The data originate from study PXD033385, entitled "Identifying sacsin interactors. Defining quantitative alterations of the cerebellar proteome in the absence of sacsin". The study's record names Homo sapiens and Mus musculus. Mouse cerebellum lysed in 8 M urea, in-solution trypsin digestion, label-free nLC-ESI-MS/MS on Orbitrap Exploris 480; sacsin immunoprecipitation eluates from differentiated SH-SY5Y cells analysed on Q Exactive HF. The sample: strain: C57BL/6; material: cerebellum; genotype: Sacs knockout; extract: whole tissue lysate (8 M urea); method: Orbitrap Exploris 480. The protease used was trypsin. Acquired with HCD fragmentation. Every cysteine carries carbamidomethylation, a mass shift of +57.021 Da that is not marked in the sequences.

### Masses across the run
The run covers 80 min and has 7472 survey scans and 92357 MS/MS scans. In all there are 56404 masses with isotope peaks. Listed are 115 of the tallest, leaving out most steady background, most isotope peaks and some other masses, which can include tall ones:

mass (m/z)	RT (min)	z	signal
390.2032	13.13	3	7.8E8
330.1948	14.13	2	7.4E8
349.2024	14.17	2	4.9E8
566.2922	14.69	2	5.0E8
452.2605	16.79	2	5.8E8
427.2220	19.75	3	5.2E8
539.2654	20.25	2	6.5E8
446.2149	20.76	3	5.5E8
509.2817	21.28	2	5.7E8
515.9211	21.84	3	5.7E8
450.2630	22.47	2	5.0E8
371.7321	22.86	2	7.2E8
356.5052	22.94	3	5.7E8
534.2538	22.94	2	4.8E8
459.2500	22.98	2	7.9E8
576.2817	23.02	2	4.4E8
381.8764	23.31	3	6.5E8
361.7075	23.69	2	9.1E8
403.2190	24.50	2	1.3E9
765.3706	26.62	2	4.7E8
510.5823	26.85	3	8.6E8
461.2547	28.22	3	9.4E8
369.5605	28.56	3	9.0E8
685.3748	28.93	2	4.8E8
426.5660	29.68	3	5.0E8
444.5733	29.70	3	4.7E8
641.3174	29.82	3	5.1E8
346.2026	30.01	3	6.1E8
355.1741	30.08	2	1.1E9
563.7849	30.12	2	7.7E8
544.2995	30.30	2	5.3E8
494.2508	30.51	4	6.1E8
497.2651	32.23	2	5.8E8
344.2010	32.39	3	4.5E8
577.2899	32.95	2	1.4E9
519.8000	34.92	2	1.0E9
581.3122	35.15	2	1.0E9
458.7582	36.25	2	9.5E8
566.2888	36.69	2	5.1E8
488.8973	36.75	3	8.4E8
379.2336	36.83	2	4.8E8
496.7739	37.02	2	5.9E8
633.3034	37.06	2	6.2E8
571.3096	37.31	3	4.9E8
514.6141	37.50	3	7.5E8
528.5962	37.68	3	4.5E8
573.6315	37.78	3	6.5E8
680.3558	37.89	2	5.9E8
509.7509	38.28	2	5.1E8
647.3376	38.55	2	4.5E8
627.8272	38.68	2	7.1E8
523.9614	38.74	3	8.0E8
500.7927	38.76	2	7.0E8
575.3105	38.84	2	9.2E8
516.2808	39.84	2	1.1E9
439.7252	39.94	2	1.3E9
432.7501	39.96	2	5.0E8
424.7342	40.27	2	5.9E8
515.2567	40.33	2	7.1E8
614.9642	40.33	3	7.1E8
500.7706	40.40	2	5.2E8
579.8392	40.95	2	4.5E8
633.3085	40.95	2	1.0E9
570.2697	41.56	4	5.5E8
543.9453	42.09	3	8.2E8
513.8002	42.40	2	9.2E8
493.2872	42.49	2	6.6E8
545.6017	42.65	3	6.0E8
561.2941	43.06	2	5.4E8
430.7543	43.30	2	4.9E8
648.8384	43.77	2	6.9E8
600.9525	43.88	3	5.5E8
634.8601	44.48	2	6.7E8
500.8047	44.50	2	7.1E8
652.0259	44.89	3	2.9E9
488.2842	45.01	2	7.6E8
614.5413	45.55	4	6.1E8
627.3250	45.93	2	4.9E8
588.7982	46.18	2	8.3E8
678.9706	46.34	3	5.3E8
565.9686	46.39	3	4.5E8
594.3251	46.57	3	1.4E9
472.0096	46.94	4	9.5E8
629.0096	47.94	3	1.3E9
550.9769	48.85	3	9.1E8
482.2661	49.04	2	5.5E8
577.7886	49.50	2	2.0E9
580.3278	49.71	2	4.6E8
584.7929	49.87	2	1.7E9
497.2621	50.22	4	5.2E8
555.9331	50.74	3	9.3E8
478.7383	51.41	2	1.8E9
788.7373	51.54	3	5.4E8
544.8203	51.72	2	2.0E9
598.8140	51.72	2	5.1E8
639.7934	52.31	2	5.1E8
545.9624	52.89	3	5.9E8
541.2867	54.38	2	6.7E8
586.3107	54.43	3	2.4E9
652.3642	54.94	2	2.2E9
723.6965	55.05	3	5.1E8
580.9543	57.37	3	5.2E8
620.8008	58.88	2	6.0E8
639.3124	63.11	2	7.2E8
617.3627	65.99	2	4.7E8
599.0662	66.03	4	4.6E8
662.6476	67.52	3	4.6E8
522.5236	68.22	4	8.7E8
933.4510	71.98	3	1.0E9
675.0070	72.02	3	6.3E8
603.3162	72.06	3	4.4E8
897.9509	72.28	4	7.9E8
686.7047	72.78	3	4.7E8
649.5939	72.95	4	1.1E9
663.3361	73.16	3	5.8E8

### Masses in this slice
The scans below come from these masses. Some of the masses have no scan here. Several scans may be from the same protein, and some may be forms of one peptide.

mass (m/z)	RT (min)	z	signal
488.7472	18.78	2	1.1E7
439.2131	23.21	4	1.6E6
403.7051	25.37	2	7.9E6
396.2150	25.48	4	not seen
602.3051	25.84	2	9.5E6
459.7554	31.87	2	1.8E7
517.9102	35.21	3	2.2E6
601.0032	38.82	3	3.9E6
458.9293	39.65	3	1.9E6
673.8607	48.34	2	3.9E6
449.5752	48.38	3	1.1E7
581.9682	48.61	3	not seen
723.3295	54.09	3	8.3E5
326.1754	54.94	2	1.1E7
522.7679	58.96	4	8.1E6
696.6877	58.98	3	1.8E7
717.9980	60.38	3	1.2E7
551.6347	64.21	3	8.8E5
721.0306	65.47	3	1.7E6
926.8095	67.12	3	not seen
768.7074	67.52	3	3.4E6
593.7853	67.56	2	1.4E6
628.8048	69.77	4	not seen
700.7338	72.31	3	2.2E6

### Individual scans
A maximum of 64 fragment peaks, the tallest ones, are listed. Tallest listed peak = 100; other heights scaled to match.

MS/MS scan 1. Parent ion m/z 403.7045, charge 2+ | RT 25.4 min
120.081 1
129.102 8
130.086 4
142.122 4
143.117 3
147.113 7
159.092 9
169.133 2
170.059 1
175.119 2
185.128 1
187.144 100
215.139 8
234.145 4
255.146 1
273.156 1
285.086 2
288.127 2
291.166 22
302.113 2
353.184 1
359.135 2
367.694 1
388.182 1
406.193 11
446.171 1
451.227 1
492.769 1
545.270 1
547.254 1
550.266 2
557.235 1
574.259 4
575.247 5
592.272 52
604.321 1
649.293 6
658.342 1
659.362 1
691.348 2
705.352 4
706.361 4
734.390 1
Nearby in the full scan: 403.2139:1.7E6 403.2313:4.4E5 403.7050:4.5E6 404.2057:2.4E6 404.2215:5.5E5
Candidate sequences:
1) TIWDGSK [very strong]
Peaks accounted for:
* 147.113 = y1
* 234.145 = y2
* 291.166 = y3
* 406.193 = y4
* 592.272 = y5
* 705.352 = y6
* 353.184 = y6++
* 215.139 = b2
* 129.102 = y1-H2O
* 130.086 = y1-NH3
* 273.156 = y3-H2O
* 388.182 = y4-H2O
* 574.259 = y5-H2O
* 575.247 = y5-NH3
* 288.127 = y5-NH3++
* 187.144 = a2
* 302.113 = WD internal
* 359.135 = WDG internal
* 159.092 = Imm-W

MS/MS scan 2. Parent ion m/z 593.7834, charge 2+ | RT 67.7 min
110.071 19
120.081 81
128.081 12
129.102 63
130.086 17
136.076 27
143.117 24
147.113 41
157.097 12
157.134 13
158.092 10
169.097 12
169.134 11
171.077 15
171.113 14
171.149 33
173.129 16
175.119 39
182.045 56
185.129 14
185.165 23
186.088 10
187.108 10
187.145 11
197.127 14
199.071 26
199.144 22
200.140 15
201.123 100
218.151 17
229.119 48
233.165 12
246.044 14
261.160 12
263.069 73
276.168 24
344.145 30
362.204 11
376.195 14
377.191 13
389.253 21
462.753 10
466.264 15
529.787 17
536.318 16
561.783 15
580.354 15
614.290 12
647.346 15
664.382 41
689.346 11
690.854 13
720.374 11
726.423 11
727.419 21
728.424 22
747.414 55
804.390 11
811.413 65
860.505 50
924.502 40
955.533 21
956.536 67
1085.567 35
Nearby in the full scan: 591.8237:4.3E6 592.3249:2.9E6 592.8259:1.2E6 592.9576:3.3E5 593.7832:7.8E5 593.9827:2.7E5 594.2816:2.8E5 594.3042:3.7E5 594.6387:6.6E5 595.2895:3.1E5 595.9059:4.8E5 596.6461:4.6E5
Candidate sequences:
1) DM(ox)IM(ox)QFITR [very strong]
Peaks accounted for:
* 175.119 = y1
* 276.168 = y2
* 389.253 = y3
* 536.318 = y4
* 664.382 = y5
* 811.413 = y6
* 924.502 = y7
* 462.753 = y7++
* 263.069 = b2
* 158.092 = y1-NH3
* 647.346 = y5-NH3
* 747.414 = y6-CH4SO
* 860.505 = y7-CH4SO
* 199.071 = b2-CH4SO
* 561.783 = precursor-CH4SO++
* 120.081 = Imm-F

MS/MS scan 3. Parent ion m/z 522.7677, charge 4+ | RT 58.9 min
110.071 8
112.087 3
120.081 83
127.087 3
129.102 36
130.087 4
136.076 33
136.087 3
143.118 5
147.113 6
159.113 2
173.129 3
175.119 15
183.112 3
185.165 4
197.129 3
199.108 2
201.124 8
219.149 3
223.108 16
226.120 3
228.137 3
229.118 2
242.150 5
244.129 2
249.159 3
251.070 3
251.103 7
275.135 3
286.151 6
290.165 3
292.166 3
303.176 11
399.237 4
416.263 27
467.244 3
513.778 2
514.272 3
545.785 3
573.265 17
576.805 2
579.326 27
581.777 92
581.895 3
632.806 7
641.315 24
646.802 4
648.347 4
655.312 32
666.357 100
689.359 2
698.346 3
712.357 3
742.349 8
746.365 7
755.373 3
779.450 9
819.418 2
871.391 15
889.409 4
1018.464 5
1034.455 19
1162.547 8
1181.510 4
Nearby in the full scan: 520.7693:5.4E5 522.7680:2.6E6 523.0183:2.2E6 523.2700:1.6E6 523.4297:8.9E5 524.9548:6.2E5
Candidate sequences:
1) KYEGGRELNDFISYLQR [very strong]
Peaks accounted for:
* 175.119 = y1
* 303.176 = y2
* 416.263 = y3
* 579.326 = y4
* 290.165 = y4++
* 666.357 = y5
* 779.450 = y6
* 292.166 = b2
* 467.244 = b8++
* 1162.547 = b10
* 581.777 = b10++
* 655.312 = b11++
* 755.373 = b13++
* 286.151 = y2-NH3
* 399.237 = y3-NH3
* 648.347 = y5-H2O
* 275.135 = b2-NH3
* 573.265 = b10-NH3++
* 646.802 = b11-NH3++
* 746.365 = b13-H2O++
* 173.129 = IS-CO internal
* 183.112 = IS-H2O internal
* 201.124 = IS internal
* 223.108 = SY-CO internal
* 242.150 = LQ internal
* 251.103 = SY internal
* 112.087 = Imm-R-NH3
* 120.081 = Imm-F
* 136.076 = Imm-Y

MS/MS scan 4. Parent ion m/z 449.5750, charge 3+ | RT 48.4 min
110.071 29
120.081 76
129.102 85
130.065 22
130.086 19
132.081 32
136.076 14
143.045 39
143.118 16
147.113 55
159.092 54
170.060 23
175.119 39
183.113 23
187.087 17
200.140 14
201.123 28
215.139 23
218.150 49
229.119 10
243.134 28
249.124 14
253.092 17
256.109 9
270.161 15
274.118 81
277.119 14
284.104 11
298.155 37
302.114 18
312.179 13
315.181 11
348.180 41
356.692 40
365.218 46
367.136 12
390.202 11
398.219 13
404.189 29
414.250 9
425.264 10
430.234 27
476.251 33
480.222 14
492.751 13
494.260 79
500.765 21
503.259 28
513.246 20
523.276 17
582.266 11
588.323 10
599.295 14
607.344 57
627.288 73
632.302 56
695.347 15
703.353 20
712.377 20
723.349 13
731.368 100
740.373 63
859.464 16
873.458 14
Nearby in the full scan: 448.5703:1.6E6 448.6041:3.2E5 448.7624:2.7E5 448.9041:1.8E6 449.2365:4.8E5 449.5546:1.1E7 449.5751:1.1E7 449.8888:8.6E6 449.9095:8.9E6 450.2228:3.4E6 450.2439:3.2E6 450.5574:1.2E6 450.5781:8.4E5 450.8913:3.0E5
Candidate sequences:
1) FLHDNIIEFAK [very strong]
Peaks accounted for:
* 147.113 = y1
* 218.150 = y2
* 365.218 = y3
* 183.113 = y3++
* 494.260 = y4
* 607.344 = y5
* 398.219 = b3
* 513.246 = b4
* 627.288 = b5
* 740.373 = b6
* 129.102 = y1-H2O
* 130.086 = y1-NH3
* 200.140 = y2-H2O
* 201.123 = y2-NH3
* 476.251 = y4-H2O
* 723.349 = b6-NH3
* 599.295 = a5
* 712.377 = a6
* 367.136 = HDN internal
* 390.202 = IEF internal
* 480.222 = LHDN internal
* 110.071 = Imm-H
* 120.081 = Imm-F
Probable second peptide in the scan: DWWKVEVNDR (3+, m/z 449.55): y1 175.119, b2 302.114, y3 404.189, y4 503.259, y5 632.302, y6 731.368, y7 859.464

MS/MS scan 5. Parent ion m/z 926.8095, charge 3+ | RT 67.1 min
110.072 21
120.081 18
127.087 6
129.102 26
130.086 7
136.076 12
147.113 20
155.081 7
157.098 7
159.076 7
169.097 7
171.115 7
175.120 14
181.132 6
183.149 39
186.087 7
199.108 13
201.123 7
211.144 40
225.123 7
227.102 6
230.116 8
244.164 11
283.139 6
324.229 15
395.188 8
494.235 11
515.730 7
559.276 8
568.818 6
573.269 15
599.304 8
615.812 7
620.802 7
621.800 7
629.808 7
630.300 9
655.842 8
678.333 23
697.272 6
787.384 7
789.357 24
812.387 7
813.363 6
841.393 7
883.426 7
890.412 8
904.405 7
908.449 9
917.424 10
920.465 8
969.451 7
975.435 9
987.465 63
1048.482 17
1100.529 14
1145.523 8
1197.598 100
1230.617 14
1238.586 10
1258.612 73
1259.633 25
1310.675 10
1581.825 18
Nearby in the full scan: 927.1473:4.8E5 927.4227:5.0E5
Candidate sequences:
1) LTQDSRMESPIPILPLPTPDAETEK [strong]
Peaks accounted for:
* 147.113 = y1
* 789.357 = y7
* 395.188 = y7++
* 890.412 = y8
* 987.465 = y9
* 494.235 = y9++
* 1100.529 = y10
* 1197.598 = y11
* 599.304 = y11++
* 1310.675 = y12
* 655.842 = y12++
* 1048.482 = b9
* 1145.523 = b10
* 573.269 = b10++
* 1258.612 = b11
* 629.808 = b11++
* 678.333 = b12++
* 1581.825 = b14
* 129.102 = y1-H2O
* 130.086 = y1-NH3
* 559.276 = y5-H2O
* 969.451 = y9-H2O
* 515.730 = b9-H2O++
* 620.802 = b11-H2O++
* 1230.617 = a11
* 183.149 = PI-CO internal
* 199.108 = PT internal
* 211.144 = PI internal
* 230.116 = TQ internal
* 324.229 = IPI internal

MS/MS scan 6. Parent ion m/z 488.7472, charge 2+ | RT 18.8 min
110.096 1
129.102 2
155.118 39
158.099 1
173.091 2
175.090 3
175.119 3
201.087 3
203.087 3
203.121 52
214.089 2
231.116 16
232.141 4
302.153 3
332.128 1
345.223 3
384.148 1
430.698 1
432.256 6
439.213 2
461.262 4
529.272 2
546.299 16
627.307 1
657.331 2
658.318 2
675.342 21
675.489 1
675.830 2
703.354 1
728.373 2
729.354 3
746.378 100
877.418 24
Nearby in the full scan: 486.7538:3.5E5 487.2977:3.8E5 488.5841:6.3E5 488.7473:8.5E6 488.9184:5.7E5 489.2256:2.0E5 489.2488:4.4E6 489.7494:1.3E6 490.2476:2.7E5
Candidate sequences:
1) VMAENSIGR [very strong]
Peaks accounted for:
* 175.119 = y1
* 232.141 = y2
* 345.223 = y3
* 432.256 = y4
* 546.299 = y5
* 675.342 = y6
* 746.378 = y7
* 877.418 = y8
* 439.213 = y8++
* 231.116 = b2
* 302.153 = b3
* 529.272 = y5-NH3
* 657.331 = y6-H2O
* 658.318 = y6-NH3
* 728.373 = y7-H2O
* 729.354 = y7-NH3
* 430.698 = y8-NH3++
* 203.121 = a2
* 173.091 = AE-CO internal
* 175.090 = MA-CO internal
* 201.087 = AE internal
* 203.087 = MA internal
* 332.128 = MAE internal

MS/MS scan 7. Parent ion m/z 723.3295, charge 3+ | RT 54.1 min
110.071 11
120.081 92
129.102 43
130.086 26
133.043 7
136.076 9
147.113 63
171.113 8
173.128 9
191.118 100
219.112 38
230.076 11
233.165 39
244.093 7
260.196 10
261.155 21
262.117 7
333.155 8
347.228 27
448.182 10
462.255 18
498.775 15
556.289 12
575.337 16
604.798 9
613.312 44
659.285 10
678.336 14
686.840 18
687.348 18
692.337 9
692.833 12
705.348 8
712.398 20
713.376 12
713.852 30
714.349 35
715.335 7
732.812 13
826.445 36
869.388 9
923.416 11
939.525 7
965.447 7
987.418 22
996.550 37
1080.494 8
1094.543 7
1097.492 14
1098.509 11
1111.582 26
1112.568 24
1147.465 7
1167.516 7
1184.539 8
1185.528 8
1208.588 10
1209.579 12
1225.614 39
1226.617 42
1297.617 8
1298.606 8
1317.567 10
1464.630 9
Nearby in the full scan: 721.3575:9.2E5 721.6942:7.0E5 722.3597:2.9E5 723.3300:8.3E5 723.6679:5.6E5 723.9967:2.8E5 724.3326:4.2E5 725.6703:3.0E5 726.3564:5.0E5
Candidate sequences:
1) FIQDSIFGLCPHM(ox)TEDNK [strong]
Peaks accounted for:
* 147.113 = y1
* 987.418 = y8
* 1147.465 = y9
* 1317.567 = y11
* 659.285 = y11++
* 1464.630 = y12
* 732.812 = y12++
* 261.155 = b2
* 129.102 = y1-H2O
* 130.086 = y1-NH3
* 687.348 = b6-NH3
* 233.165 = a2
* 110.071 = Imm-H
* 120.081 = Imm-F
* 133.043 = Imm-C(cam)

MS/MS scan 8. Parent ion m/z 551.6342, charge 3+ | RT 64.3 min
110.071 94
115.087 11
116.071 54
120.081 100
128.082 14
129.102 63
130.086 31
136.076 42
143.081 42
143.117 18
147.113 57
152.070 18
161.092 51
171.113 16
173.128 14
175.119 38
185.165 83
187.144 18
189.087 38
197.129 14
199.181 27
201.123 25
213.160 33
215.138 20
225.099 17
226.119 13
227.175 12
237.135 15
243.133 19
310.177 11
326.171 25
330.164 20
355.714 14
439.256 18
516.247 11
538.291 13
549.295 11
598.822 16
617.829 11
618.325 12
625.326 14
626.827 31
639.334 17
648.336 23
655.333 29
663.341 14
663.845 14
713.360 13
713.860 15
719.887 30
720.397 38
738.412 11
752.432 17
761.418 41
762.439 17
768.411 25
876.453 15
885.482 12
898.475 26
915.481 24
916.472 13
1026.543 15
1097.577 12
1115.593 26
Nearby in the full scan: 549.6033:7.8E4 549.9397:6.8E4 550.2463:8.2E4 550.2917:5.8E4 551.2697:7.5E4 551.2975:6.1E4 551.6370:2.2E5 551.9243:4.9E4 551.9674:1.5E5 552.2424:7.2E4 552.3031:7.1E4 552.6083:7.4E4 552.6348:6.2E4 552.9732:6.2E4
Candidate sequences: unknown

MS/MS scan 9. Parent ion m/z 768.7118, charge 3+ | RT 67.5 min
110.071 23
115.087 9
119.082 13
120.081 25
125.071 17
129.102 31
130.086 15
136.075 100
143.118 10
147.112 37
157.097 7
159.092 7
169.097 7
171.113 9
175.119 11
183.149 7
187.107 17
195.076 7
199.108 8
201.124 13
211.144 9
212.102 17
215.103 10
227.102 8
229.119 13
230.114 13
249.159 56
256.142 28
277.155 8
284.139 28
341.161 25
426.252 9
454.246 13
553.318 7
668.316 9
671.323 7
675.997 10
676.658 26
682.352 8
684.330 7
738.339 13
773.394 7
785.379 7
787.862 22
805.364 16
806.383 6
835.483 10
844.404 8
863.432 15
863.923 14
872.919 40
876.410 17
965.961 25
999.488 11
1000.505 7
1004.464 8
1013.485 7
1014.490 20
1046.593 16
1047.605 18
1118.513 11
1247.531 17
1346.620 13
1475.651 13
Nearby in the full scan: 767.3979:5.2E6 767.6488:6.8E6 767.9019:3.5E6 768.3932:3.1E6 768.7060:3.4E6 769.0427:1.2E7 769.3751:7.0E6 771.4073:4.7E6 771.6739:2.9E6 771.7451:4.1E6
Candidate sequences:
1) LYPWGIVEVENQAHCDFVK [very strong]
Peaks accounted for:
* 147.112 = y1
* 668.316 = y5
* 805.364 = y6
* 876.410 = y7
* 1004.464 = y8
* 1118.513 = y9
* 1247.531 = y10
* 1346.620 = y11
* 1475.651 = y12
* 738.339 = y12++
* 787.862 = y13++
* 844.404 = y14++
* 872.919 = y15++
* 965.961 = y16++
* 1014.490 = y17++
* 676.658 = y17+++
* 277.155 = b2
* 129.102 = y1-H2O
* 130.086 = y1-NH3
* 863.923 = y15-H2O++
* 249.159 = a2
* 143.118 = GI-CO internal
* 171.113 = GI internal
* 201.124 = VE-CO internal
* 229.119 = VE internal
* 284.139 = PW internal
* 341.161 = PWG internal
* 454.246 = PWGI internal
* 553.318 = PWGIV internal
* 110.071 = Imm-H
* 120.081 = Imm-F
* 136.075 = Imm-Y
* 159.092 = Imm-W

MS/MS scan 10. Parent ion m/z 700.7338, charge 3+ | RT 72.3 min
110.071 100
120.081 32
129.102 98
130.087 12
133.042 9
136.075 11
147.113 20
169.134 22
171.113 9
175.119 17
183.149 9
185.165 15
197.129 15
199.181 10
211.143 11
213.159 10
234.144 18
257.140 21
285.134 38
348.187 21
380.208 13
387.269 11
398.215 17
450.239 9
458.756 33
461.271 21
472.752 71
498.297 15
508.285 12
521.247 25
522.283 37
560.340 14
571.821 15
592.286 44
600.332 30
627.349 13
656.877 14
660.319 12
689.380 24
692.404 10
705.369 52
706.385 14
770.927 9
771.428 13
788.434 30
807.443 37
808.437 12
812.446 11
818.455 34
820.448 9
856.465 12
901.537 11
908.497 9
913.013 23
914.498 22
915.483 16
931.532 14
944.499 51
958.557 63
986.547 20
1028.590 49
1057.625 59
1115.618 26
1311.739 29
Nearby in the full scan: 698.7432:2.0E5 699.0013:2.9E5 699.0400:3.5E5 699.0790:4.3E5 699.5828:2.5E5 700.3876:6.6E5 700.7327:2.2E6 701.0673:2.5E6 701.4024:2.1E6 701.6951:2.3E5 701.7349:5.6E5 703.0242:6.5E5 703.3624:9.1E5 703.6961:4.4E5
Candidate sequences:
1) KFGLVFDHVVGIVEVINSK [very strong]
Peaks accounted for:
* 147.113 = y1
* 234.144 = y2
* 348.187 = y3
* 461.271 = y4
* 560.340 = y5
* 689.380 = y6
* 901.537 = y8
* 958.557 = y9
* 1057.625 = y10
* 913.013 = y17++
* 986.547 = y18++
* 807.443 = b7
* 944.499 = b8
* 472.752 = b8++
* 522.283 = b9++
* 571.821 = b10++
* 600.332 = b11++
* 656.877 = b12++
* 770.927 = b14++
* 129.102 = y1-H2O
* 130.087 = y1-NH3
* 771.428 = y7-NH3
* 171.113 = GL internal
* 185.165 = LV-CO internal
* 213.159 = LV internal
* 110.071 = Imm-H
* 120.081 = Imm-F

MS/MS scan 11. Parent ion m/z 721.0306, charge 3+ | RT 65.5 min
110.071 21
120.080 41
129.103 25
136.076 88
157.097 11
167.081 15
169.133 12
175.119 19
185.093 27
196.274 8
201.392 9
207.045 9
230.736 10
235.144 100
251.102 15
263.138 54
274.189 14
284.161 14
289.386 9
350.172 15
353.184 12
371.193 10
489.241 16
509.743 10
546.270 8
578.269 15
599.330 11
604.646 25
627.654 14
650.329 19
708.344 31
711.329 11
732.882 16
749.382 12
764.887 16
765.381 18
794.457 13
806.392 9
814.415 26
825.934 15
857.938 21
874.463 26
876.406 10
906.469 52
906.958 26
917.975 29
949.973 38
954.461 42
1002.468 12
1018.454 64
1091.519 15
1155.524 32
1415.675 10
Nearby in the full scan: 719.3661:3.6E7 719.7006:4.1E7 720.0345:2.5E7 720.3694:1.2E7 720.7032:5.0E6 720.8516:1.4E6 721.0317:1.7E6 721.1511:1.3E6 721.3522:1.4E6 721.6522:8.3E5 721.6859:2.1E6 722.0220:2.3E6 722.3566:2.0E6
Candidate sequences:
1) VYSPSVLFLHPDM(ox)GIGGAER [very strong]
Peaks accounted for:
* 175.119 = y1
* 489.241 = y5
* 806.392 = y8
* 1018.454 = y10
* 509.743 = y10++
* 1155.524 = y11
* 578.269 = y11++
* 1415.675 = y13
* 708.344 = y13++
* 764.887 = y14++
* 814.415 = y15++
* 857.938 = y16++
* 906.469 = y17++
* 604.646 = y17+++
* 949.973 = y18++
* 263.138 = b2
* 350.172 = b3
* 954.461 = y10-CH4SO
* 1091.519 = y11-CH4SO
* 546.270 = y11-CH4SO++
* 732.882 = y14-CH4SO++
* 825.934 = y16-CH4SO++
* 874.463 = y17-CH4SO++
* 917.975 = y18-CH4SO++
* 235.144 = a2
* 157.097 = SP-CO internal
* 167.081 = SP-H2O internal
* 185.093 = SP internal
* 251.102 = YS internal
* 284.161 = PSV internal
* 371.193 = SPSV internal
* 110.071 = Imm-H
* 120.080 = Imm-F
* 136.076 = Imm-Y

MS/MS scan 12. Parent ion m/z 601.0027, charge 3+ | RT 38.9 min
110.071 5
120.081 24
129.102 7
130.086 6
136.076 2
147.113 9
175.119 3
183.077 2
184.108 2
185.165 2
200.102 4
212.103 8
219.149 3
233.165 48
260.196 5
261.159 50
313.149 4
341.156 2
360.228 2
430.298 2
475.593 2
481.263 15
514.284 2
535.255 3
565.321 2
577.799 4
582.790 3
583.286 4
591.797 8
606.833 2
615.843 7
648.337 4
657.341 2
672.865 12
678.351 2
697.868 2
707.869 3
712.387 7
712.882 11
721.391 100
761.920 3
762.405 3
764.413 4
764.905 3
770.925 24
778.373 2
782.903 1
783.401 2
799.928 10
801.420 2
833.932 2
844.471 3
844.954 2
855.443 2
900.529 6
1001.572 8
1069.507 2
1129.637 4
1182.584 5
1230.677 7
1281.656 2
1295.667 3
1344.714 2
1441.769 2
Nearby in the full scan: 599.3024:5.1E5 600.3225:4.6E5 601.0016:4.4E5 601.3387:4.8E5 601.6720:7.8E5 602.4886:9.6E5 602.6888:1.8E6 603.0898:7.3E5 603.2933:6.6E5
Candidate sequences:
1) LFVPNTQTGQREGLIK [very strong]
Peaks accounted for:
* 147.113 = y1
* 260.196 = y2
* 430.298 = y4
* 900.529 = y8
* 1001.572 = y9
* 1129.637 = y10
* 565.321 = y10++
* 1230.677 = y11
* 615.843 = y11++
* 1344.714 = y12
* 672.865 = y12++
* 1441.769 = y13
* 721.391 = y13++
* 481.263 = y13+++
* 770.925 = y14++
* 514.284 = y14+++
* 261.159 = b2
* 360.228 = b3
* 129.102 = y1-H2O
* 130.086 = y1-NH3
* 606.833 = y11-H2O++
* 712.387 = y13-H2O++
* 712.882 = y13-NH3++
* 761.920 = y14-H2O++
* 783.401 = b7-NH3
* 762.405 = b14-H2O++
* 233.165 = a2
* 184.108 = PN-CO internal
* 212.103 = PN internal
* 313.149 = PNT internal
* 120.081 = Imm-F

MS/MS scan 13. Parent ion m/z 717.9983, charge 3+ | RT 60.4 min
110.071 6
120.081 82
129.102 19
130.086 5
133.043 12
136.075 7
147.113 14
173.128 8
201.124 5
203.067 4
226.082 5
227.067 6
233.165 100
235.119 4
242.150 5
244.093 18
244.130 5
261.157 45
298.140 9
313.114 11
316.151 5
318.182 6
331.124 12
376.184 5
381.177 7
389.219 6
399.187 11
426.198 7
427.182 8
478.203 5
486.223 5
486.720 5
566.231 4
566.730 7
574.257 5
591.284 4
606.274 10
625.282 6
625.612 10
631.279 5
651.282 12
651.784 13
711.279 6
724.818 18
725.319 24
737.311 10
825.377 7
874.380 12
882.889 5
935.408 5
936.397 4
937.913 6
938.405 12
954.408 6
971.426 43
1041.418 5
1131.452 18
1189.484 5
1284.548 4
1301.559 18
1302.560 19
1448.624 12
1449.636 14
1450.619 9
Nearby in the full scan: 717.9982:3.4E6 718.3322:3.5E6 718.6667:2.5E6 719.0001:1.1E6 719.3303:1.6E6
Compared with scan 7, this peptide measures about 15.99 Da lighter. The peaks in common include that scan's b2 and y1. Shifted by that mass, divided by the ion's charge: that scan's y8 to 971.426, y9 to 1131.452, y11 to 1301.559, y11++ to 651.282, y12 to 1448.624.
Candidate sequences:
1) FIQDSIFGLCPHMTEDNK [very strong]
Peaks accounted for:
* 147.113 = y1
* 376.184 = y3
* 606.274 = y5
* 737.311 = y6
* 874.380 = y7
* 971.426 = y8
* 486.223 = y8++
* 1131.452 = y9
* 566.231 = y9++
* 1301.559 = y11
* 651.282 = y11++
* 1448.624 = y12
* 724.818 = y12++
* 631.279 = y16+++
* 261.157 = b2
* 389.219 = b3
* 591.284 = b5
* 129.102 = y1-H2O
* 130.086 = y1-NH3
* 244.130 = y2-NH3
* 954.408 = y8-NH3
* 1284.548 = y11-NH3
* 574.257 = b5-NH3
* 937.913 = b16-NH3++
* 233.165 = a2
* 173.128 = SI-CO internal
* 201.124 = SI internal
* 203.067 = DS internal
* 235.119 = PH internal
* 242.150 = IQ internal
* 244.093 = QD internal
* 298.140 = DSI-H2O internal
* 313.114 = QDS-H2O internal
* 316.151 = DSI internal
* 318.182 = IFG internal
* 331.124 = QDS internal
* 711.279 = PHMTED internal
* 110.071 = Imm-H
* 120.081 = Imm-F
* 133.043 = Imm-C(cam)
* 486.720 = y8++ iso1
* 651.784 = y11++ iso1
* 725.319 = y12++ iso1
* 1302.560 = y11 iso1
* 1449.636 = y12 iso1

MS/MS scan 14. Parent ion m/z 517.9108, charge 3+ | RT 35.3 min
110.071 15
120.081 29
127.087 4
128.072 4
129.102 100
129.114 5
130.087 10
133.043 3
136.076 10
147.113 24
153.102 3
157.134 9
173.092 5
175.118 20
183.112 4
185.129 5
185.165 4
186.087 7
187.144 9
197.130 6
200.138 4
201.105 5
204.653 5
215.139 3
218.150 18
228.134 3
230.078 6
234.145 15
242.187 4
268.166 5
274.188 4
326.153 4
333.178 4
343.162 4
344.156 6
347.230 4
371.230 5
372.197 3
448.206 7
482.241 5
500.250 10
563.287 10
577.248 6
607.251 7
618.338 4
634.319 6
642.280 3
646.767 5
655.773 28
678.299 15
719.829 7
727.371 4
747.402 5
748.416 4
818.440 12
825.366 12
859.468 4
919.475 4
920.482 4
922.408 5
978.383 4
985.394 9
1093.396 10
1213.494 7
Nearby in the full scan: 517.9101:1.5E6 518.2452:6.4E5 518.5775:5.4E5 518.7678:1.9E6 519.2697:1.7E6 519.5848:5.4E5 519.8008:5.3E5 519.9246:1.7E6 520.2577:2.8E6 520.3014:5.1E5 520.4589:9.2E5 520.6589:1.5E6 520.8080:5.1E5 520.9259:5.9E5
Candidate sequences:
1) IKPPMCFTEDDAK [very strong]
Peaks accounted for:
* 147.113 = y1
* 218.150 = y2
* 333.178 = y3
* 448.206 = y4
* 577.248 = y5
* 678.299 = y6
* 825.366 = y7
* 985.394 = y8
* 1213.494 = y10
* 607.251 = y10++
* 655.773 = y11++
* 719.829 = y12++
* 242.187 = b2
* 727.371 = b6
* 129.102 = y1-H2O
* 130.087 = y1-NH3
* 200.138 = y2-H2O
* 646.767 = y11-H2O++
* 326.153 = PPM internal
* 120.081 = Imm-F
* 133.043 = Imm-C(cam)

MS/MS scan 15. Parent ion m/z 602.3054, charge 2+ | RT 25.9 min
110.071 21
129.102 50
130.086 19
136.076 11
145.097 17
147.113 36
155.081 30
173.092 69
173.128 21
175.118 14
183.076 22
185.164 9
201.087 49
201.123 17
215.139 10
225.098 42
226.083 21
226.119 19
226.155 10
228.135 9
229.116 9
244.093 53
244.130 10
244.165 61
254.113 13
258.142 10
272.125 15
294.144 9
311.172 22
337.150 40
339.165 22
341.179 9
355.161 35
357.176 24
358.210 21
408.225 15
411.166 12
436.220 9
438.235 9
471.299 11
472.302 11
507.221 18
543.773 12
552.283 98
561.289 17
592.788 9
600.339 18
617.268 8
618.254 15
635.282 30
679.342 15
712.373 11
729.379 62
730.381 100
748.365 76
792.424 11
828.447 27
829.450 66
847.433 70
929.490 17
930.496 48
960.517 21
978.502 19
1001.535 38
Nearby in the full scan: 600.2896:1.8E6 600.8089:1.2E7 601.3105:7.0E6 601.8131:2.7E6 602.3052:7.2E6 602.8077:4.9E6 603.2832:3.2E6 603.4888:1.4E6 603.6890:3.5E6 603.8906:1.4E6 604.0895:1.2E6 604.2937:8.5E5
Candidate sequences:
1) ENIVIQCEAK [very strong]
Peaks accounted for:
* 147.113 = y1
* 507.221 = y4
* 635.282 = y5
* 748.365 = y6
* 847.433 = y7
* 960.517 = y8
* 244.093 = b2
* 357.176 = b3
* 129.102 = y1-H2O
* 130.086 = y1-NH3
* 201.123 = y2-NH3
* 617.268 = y5-H2O
* 618.254 = y5-NH3
* 226.083 = b2-H2O
* 339.165 = b3-H2O
* 438.235 = b4-H2O
Probable second peptide in the scan: EAATVEELNPK (2+, m/z 600.81): b2 201.087, y2 244.165, b3 272.125, y3 358.210, y5 600.339, y6 729.379, y7 828.447, y8 929.490

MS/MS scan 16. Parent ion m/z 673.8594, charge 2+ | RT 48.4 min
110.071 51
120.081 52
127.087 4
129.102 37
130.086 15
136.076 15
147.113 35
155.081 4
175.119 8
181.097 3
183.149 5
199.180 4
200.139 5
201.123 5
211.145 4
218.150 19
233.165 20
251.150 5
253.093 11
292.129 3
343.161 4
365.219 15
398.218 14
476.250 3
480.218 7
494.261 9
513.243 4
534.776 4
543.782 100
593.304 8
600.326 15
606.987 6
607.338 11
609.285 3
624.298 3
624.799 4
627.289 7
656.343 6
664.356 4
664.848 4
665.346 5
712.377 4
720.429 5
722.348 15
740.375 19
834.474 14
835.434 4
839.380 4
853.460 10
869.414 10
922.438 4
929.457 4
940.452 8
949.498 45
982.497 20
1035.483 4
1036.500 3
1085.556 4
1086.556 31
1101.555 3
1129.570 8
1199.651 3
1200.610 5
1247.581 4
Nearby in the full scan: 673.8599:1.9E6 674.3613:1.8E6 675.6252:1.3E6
The same neutral mass as scan 4, in a different charge state and at about the same time. The peaks in common include scan 4's b4, b5, b6, y1, y2, y3, y4 and y5.
Candidate sequences:
1) FLHDNIIEFAK [very strong]
Peaks accounted for:
* 147.113 = y1
* 218.150 = y2
* 365.219 = y3
* 494.261 = y4
* 607.338 = y5
* 720.429 = y6
* 834.474 = y7
* 949.498 = y8
* 1086.556 = y9
* 543.782 = y9++
* 1199.651 = y10
* 600.326 = y10++
* 398.218 = b3
* 513.243 = b4
* 627.289 = b5
* 740.375 = b6
* 853.460 = b7
* 982.497 = b8
* 1129.570 = b9
* 1200.610 = b10
* 129.102 = y1-H2O
* 130.086 = y1-NH3
* 200.139 = y2-H2O
* 201.123 = y2-NH3
* 476.250 = y4-H2O
* 534.776 = y9-H2O++
* 609.285 = b5-H2O
* 233.165 = a2
* 712.377 = a6
* 664.848 = precursor-H2O++
* 665.346 = precursor-NH3++
* 251.150 = LH internal
* 253.093 = HD internal
* 343.161 = DNI internal
* 480.218 = LHDN internal
* 110.071 = Imm-H
* 120.081 = Imm-F

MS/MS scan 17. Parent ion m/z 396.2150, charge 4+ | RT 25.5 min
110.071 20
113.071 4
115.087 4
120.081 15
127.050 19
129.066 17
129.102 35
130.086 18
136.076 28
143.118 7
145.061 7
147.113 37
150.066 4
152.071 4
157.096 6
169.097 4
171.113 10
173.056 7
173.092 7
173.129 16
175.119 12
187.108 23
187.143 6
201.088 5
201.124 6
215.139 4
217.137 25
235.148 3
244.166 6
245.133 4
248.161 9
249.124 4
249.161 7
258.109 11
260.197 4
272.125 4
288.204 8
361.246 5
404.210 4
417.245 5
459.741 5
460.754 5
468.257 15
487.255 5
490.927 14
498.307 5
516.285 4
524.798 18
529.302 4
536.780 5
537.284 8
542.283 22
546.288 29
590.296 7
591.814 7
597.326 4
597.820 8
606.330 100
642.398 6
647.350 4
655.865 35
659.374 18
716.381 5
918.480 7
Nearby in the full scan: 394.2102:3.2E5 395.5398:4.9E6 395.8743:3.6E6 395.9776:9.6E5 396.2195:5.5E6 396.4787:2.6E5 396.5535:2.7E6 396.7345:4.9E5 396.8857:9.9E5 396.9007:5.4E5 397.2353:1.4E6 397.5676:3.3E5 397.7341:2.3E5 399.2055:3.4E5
Candidate sequences:
1) VGDVYIPRDRYTK [very strong]
Peaks accounted for:
* 147.113 = y1
* 248.161 = y2
* 468.257 = y7++
* 524.798 = y8++
* 606.330 = y9++
* 655.865 = y10++
* 157.096 = b2
* 272.125 = b3
* 130.086 = y1-NH3
* 918.480 = y7-NH3
* 459.741 = y7-NH3++
* 516.285 = y8-NH3++
* 597.326 = y9-H2O++
* 597.820 = y9-NH3++
* 129.102 = a2
* 145.061 = GD-CO internal
* 173.056 = GD internal
* 136.076 = Imm-Y

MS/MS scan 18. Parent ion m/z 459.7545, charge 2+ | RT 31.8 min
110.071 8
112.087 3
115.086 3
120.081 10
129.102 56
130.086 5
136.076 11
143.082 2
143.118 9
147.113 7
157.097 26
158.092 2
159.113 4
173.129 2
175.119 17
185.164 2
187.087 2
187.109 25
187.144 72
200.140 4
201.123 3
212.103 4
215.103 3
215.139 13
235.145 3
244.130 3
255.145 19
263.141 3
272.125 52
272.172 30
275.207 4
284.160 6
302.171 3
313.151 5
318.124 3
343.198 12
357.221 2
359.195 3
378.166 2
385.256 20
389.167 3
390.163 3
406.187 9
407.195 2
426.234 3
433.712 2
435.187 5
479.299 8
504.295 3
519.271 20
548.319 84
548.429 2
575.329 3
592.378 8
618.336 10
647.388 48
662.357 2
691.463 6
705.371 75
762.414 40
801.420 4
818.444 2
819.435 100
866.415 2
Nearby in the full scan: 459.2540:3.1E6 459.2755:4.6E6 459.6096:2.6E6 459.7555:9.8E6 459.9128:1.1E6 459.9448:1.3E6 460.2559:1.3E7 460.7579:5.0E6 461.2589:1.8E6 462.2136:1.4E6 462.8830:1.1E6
Candidate sequences:
1) VGDVYIPR [very strong]
Peaks accounted for:
* 175.119 = y1
* 272.172 = y2
* 385.256 = y3
* 548.319 = y4
* 647.388 = y5
* 762.414 = y6
* 819.435 = y7
* 157.097 = b2
* 272.125 = b3
* 158.092 = y1-NH3
* 255.145 = y2-NH3
* 801.420 = y7-H2O
* 129.102 = a2
* 244.130 = a3
* 187.109 = DV-CO internal
* 215.103 = DV internal
* 235.145 = VY-CO internal
* 263.141 = VY internal
* 378.166 = DVY internal
* 435.187 = GDVY internal
* 112.087 = Imm-R-NH3
* 136.076 = Imm-Y

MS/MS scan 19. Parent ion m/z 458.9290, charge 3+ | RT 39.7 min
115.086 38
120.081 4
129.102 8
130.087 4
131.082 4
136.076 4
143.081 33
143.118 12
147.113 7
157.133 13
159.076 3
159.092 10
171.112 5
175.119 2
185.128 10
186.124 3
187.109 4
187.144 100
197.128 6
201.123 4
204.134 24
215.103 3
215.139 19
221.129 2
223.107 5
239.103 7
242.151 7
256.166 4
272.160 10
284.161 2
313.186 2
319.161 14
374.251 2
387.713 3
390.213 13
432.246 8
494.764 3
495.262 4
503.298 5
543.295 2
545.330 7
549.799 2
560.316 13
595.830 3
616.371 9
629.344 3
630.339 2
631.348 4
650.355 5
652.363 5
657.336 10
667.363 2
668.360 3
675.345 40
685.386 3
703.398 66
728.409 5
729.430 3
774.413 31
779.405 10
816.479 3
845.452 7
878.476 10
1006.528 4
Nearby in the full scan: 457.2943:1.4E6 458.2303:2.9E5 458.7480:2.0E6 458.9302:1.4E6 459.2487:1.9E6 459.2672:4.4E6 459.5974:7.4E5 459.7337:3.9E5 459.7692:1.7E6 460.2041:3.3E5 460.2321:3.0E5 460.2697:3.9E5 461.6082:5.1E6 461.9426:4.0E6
Candidate sequences:
1) IAALQVEFERAK [very strong]
Peaks accounted for:
* 147.113 = y1
* 374.251 = y3
* 503.298 = y4
* 650.355 = y5
* 779.405 = y6
* 878.476 = y7
* 1006.528 = y8
* 560.316 = y9++
* 595.830 = y10++
* 631.348 = y11++
* 185.128 = b2
* 256.166 = b3
* 129.102 = y1-H2O
* 130.087 = y1-NH3
* 201.123 = y2-NH3
* 494.764 = y8-H2O++
* 495.262 = y8-NH3++
* 157.133 = a2
* 120.081 = Imm-F

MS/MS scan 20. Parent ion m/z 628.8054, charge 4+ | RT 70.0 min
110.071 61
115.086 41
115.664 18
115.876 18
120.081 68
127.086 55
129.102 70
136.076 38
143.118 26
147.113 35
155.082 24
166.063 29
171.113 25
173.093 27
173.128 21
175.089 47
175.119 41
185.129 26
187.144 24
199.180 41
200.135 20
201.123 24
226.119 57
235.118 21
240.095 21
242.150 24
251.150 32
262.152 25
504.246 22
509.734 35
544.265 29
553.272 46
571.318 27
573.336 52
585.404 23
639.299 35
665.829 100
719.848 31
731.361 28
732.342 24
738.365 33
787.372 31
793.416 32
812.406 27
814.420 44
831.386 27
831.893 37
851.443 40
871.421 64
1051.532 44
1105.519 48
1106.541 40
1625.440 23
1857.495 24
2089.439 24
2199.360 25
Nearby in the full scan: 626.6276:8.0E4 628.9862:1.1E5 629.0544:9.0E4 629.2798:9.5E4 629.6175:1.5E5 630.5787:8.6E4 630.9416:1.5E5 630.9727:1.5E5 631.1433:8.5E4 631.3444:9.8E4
Candidate sequences:
1) AMDLHAVLAEMPQPHGPPMQWR [strong]
Peaks accounted for:
* 175.119 = y1
* 871.421 = y7
* 1105.519 = y9
* 553.272 = y9++
* 665.829 = y11++
* 731.361 = y12++
* 831.386 = y14++
* 639.299 = b6
* 738.365 = b7
* 851.443 = b8
* 1051.532 = b10
* 812.406 = b15-H2O++
* 175.089 = a2
* 110.071 = Imm-H
* 831.893 = y14++ iso1

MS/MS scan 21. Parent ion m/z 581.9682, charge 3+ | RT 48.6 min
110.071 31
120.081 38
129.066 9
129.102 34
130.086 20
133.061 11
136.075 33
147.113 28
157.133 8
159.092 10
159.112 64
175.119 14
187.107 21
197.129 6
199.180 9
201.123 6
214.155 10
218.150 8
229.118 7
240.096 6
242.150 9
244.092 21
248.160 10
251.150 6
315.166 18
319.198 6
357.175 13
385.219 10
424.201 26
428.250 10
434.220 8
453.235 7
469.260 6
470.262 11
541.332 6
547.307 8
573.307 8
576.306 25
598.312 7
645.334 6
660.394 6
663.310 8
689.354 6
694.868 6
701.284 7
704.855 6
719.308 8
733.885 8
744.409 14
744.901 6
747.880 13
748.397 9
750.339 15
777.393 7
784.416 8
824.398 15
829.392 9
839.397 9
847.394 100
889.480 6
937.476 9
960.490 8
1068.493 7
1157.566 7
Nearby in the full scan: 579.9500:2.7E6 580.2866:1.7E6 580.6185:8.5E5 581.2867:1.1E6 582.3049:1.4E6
Candidate sequences:
1) SVQLLDQIPSYDTHK [very strong]
Peaks accounted for:
* 147.113 = y1
* 385.219 = y3
* 663.310 = y5
* 750.339 = y6
* 847.394 = y7
* 424.201 = y7++
* 187.107 = b2
* 315.166 = b3
* 428.250 = b4
* 541.332 = b5
* 784.416 = b7
* 129.102 = y1-H2O
* 130.086 = y1-NH3
* 159.112 = a2
* 201.123 = LD-CO internal
* 214.155 = QL-CO internal
* 229.118 = LD internal
* 242.150 = QL internal
* 244.092 = DQ internal
* 357.175 = LDQ internal
* 470.262 = QLLD internal
* 701.284 = PSYDTH internal
* 110.071 = Imm-H
* 136.075 = Imm-Y

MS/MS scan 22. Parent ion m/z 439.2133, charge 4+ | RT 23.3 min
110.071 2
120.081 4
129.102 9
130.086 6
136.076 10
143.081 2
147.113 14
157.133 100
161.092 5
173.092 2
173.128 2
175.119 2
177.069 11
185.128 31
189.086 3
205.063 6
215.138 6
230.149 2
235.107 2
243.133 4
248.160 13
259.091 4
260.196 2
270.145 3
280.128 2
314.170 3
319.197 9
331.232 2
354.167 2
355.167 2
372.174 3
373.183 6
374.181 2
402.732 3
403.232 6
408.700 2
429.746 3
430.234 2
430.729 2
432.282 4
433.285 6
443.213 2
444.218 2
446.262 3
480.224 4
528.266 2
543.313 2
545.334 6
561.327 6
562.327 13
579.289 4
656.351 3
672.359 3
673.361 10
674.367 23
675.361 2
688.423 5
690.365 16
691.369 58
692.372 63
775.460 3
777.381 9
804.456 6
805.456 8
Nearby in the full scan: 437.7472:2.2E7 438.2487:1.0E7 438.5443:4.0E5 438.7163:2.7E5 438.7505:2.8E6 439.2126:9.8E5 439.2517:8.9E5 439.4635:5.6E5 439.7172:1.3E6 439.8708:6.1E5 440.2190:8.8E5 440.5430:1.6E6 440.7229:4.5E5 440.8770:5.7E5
Candidate sequences:
1) IYNLCAERHYDTAK [weak]
Peaks accounted for:
* 147.113 = y1
* 319.197 = y3
* 579.289 = b9++
* 129.102 = y1-H2O
* 130.086 = y1-NH3
* 373.183 = b3-H2O
* 110.071 = Imm-H
* 136.076 = Imm-Y

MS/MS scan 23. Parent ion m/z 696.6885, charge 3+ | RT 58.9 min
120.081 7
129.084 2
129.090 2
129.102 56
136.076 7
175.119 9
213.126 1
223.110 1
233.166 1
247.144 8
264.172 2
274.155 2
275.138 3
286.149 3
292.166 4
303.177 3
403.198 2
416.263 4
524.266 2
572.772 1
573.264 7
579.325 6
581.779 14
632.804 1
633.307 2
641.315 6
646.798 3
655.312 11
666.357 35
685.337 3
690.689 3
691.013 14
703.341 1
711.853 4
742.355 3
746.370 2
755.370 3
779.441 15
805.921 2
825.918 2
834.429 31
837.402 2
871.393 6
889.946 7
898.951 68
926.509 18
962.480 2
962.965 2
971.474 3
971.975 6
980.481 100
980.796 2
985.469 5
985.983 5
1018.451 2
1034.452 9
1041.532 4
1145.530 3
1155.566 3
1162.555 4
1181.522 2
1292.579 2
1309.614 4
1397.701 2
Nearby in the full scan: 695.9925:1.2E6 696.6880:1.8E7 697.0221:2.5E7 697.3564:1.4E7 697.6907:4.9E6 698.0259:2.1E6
The same neutral mass as scan 3, at another charge and at about the same time. Recurring here: that scan's b11++, b13++, y1, y2, y3, y4, y5 and y6.
Candidate sequences:
1) KYEGGRELNDFISYLQR [very strong]
Peaks accounted for:
* 175.119 = y1
* 303.177 = y2
* 416.263 = y3
* 579.325 = y4
* 666.357 = y5
* 779.441 = y6
* 926.509 = y7
* 1041.532 = y8
* 1397.701 = y11
* 805.921 = y13++
* 834.429 = y14++
* 898.951 = y15++
* 980.481 = y16++
* 292.166 = b2
* 524.266 = b9++
* 1162.555 = b10
* 581.779 = b10++
* 1309.614 = b11
* 655.312 = b11++
* 711.853 = b12++
* 755.370 = b13++
* 286.149 = y2-NH3
* 825.918 = y14-NH3++
* 889.946 = y15-H2O++
* 971.474 = y16-H2O++
* 971.975 = y16-NH3++
* 274.155 = b2-H2O
* 275.138 = b2-NH3
* 403.198 = b3-H2O
* 1145.530 = b10-NH3
* 572.772 = b10-H2O++
* 573.264 = b10-NH3++
* 1292.579 = b11-NH3
* 646.798 = b11-NH3++
* 703.341 = b12-NH3++
* 746.370 = b13-H2O++
* 264.172 = a2
* 690.689 = precursor-H2O+++
* 691.013 = precursor-NH3+++
* 120.081 = Imm-F
* 136.076 = Imm-Y

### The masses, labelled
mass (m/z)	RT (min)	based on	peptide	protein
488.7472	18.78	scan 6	VMAENSIGR	Nrcam
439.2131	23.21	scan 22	IYNLCAERHYDTAK (uncertain)	Pten, if the peptide is right
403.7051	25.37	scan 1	TIWDGSK	Cap2
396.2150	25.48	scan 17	VGDVYIPRDRYTK	Srsf2
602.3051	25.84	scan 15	ENIVIQCEAK	Nrcam
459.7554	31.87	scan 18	VGDVYIPR	Srsf2 (or a close relative)
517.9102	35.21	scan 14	IKPPMCFTEDDAK	Etnppl
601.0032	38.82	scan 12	LFVPNTQTGQREGLIK	Ocrl
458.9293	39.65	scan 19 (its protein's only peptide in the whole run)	IAALQVEFERAK	Pex5 (rests on one peptide)
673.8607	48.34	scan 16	FLHDNIIEFAK	Etnppl
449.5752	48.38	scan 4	FLHDNIIEFAK	Etnppl
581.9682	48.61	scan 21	SVQLLDQIPSYDTHK	Tsc2 (or a close relative)
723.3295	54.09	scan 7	FIQDSIFGLCPHM(ox)TEDNK	Pdia3
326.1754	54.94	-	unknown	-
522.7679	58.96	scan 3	KYEGGRELNDFISYLQR	Pdia3
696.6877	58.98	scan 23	KYEGGRELNDFISYLQR	Pdia3
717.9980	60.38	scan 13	FIQDSIFGLCPHMTEDNK	Pdia3
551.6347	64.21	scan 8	unknown	-
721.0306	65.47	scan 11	VYSPSVLFLHPDM(ox)GIGGAER	Alg2
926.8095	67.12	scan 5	LTQDSRMESPIPILPLPTPDAETEK	Septin5
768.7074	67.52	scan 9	LYPWGIVEVENQAHCDFVK	Septin5
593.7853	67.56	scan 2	DM(ox)IM(ox)QFITR	Dnm3
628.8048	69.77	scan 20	AMDLHAVLAEMPQPHGPPMQWR	Nrbp2
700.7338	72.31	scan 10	KFGLVFDHVVGIVEVINSK	Cap2

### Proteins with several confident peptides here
- Scans 1 and 10: 2 peptides of Adenylyl cyclase-associated protein 2 (Cap2, Q9CYT6). These scans cover residues 379-397 and 460-466 of its 476 residues.
- Scans 3, 7, 13 and 23: 2 peptides of Protein disulfide-isomerase A3 (Pdia3, P27773). These scans cover residues 235-252 and 466-482 of its 505 residues.
- Scans 4, 14 and 16: 2 peptides of Ethanolamine-phosphate phospho-lyase (Etnppl, Q8BWU8). These scans cover residues 83-93 and 411-423 of its 499 residues.
- Scans 5 and 9: 2 peptides of Septin-5 (Septin5, Q9Z2Q6). These scans cover residues 264-282 and 319-343 of its 369 residues.
- Scans 6 and 15: 2 peptides of Neuronal cell adhesion molecule (Nrcam, Q810U4). These scans cover residues 56-65 and 715-723 of its 1256 residues.
- Scans 17 and 18: 2 peptides of Serine/arginine-rich splicing factor 2 (Srsf2, Q62093). These scans cover residues 40-52 of its 221 residues. 1 of the peptides could also come from a close relative.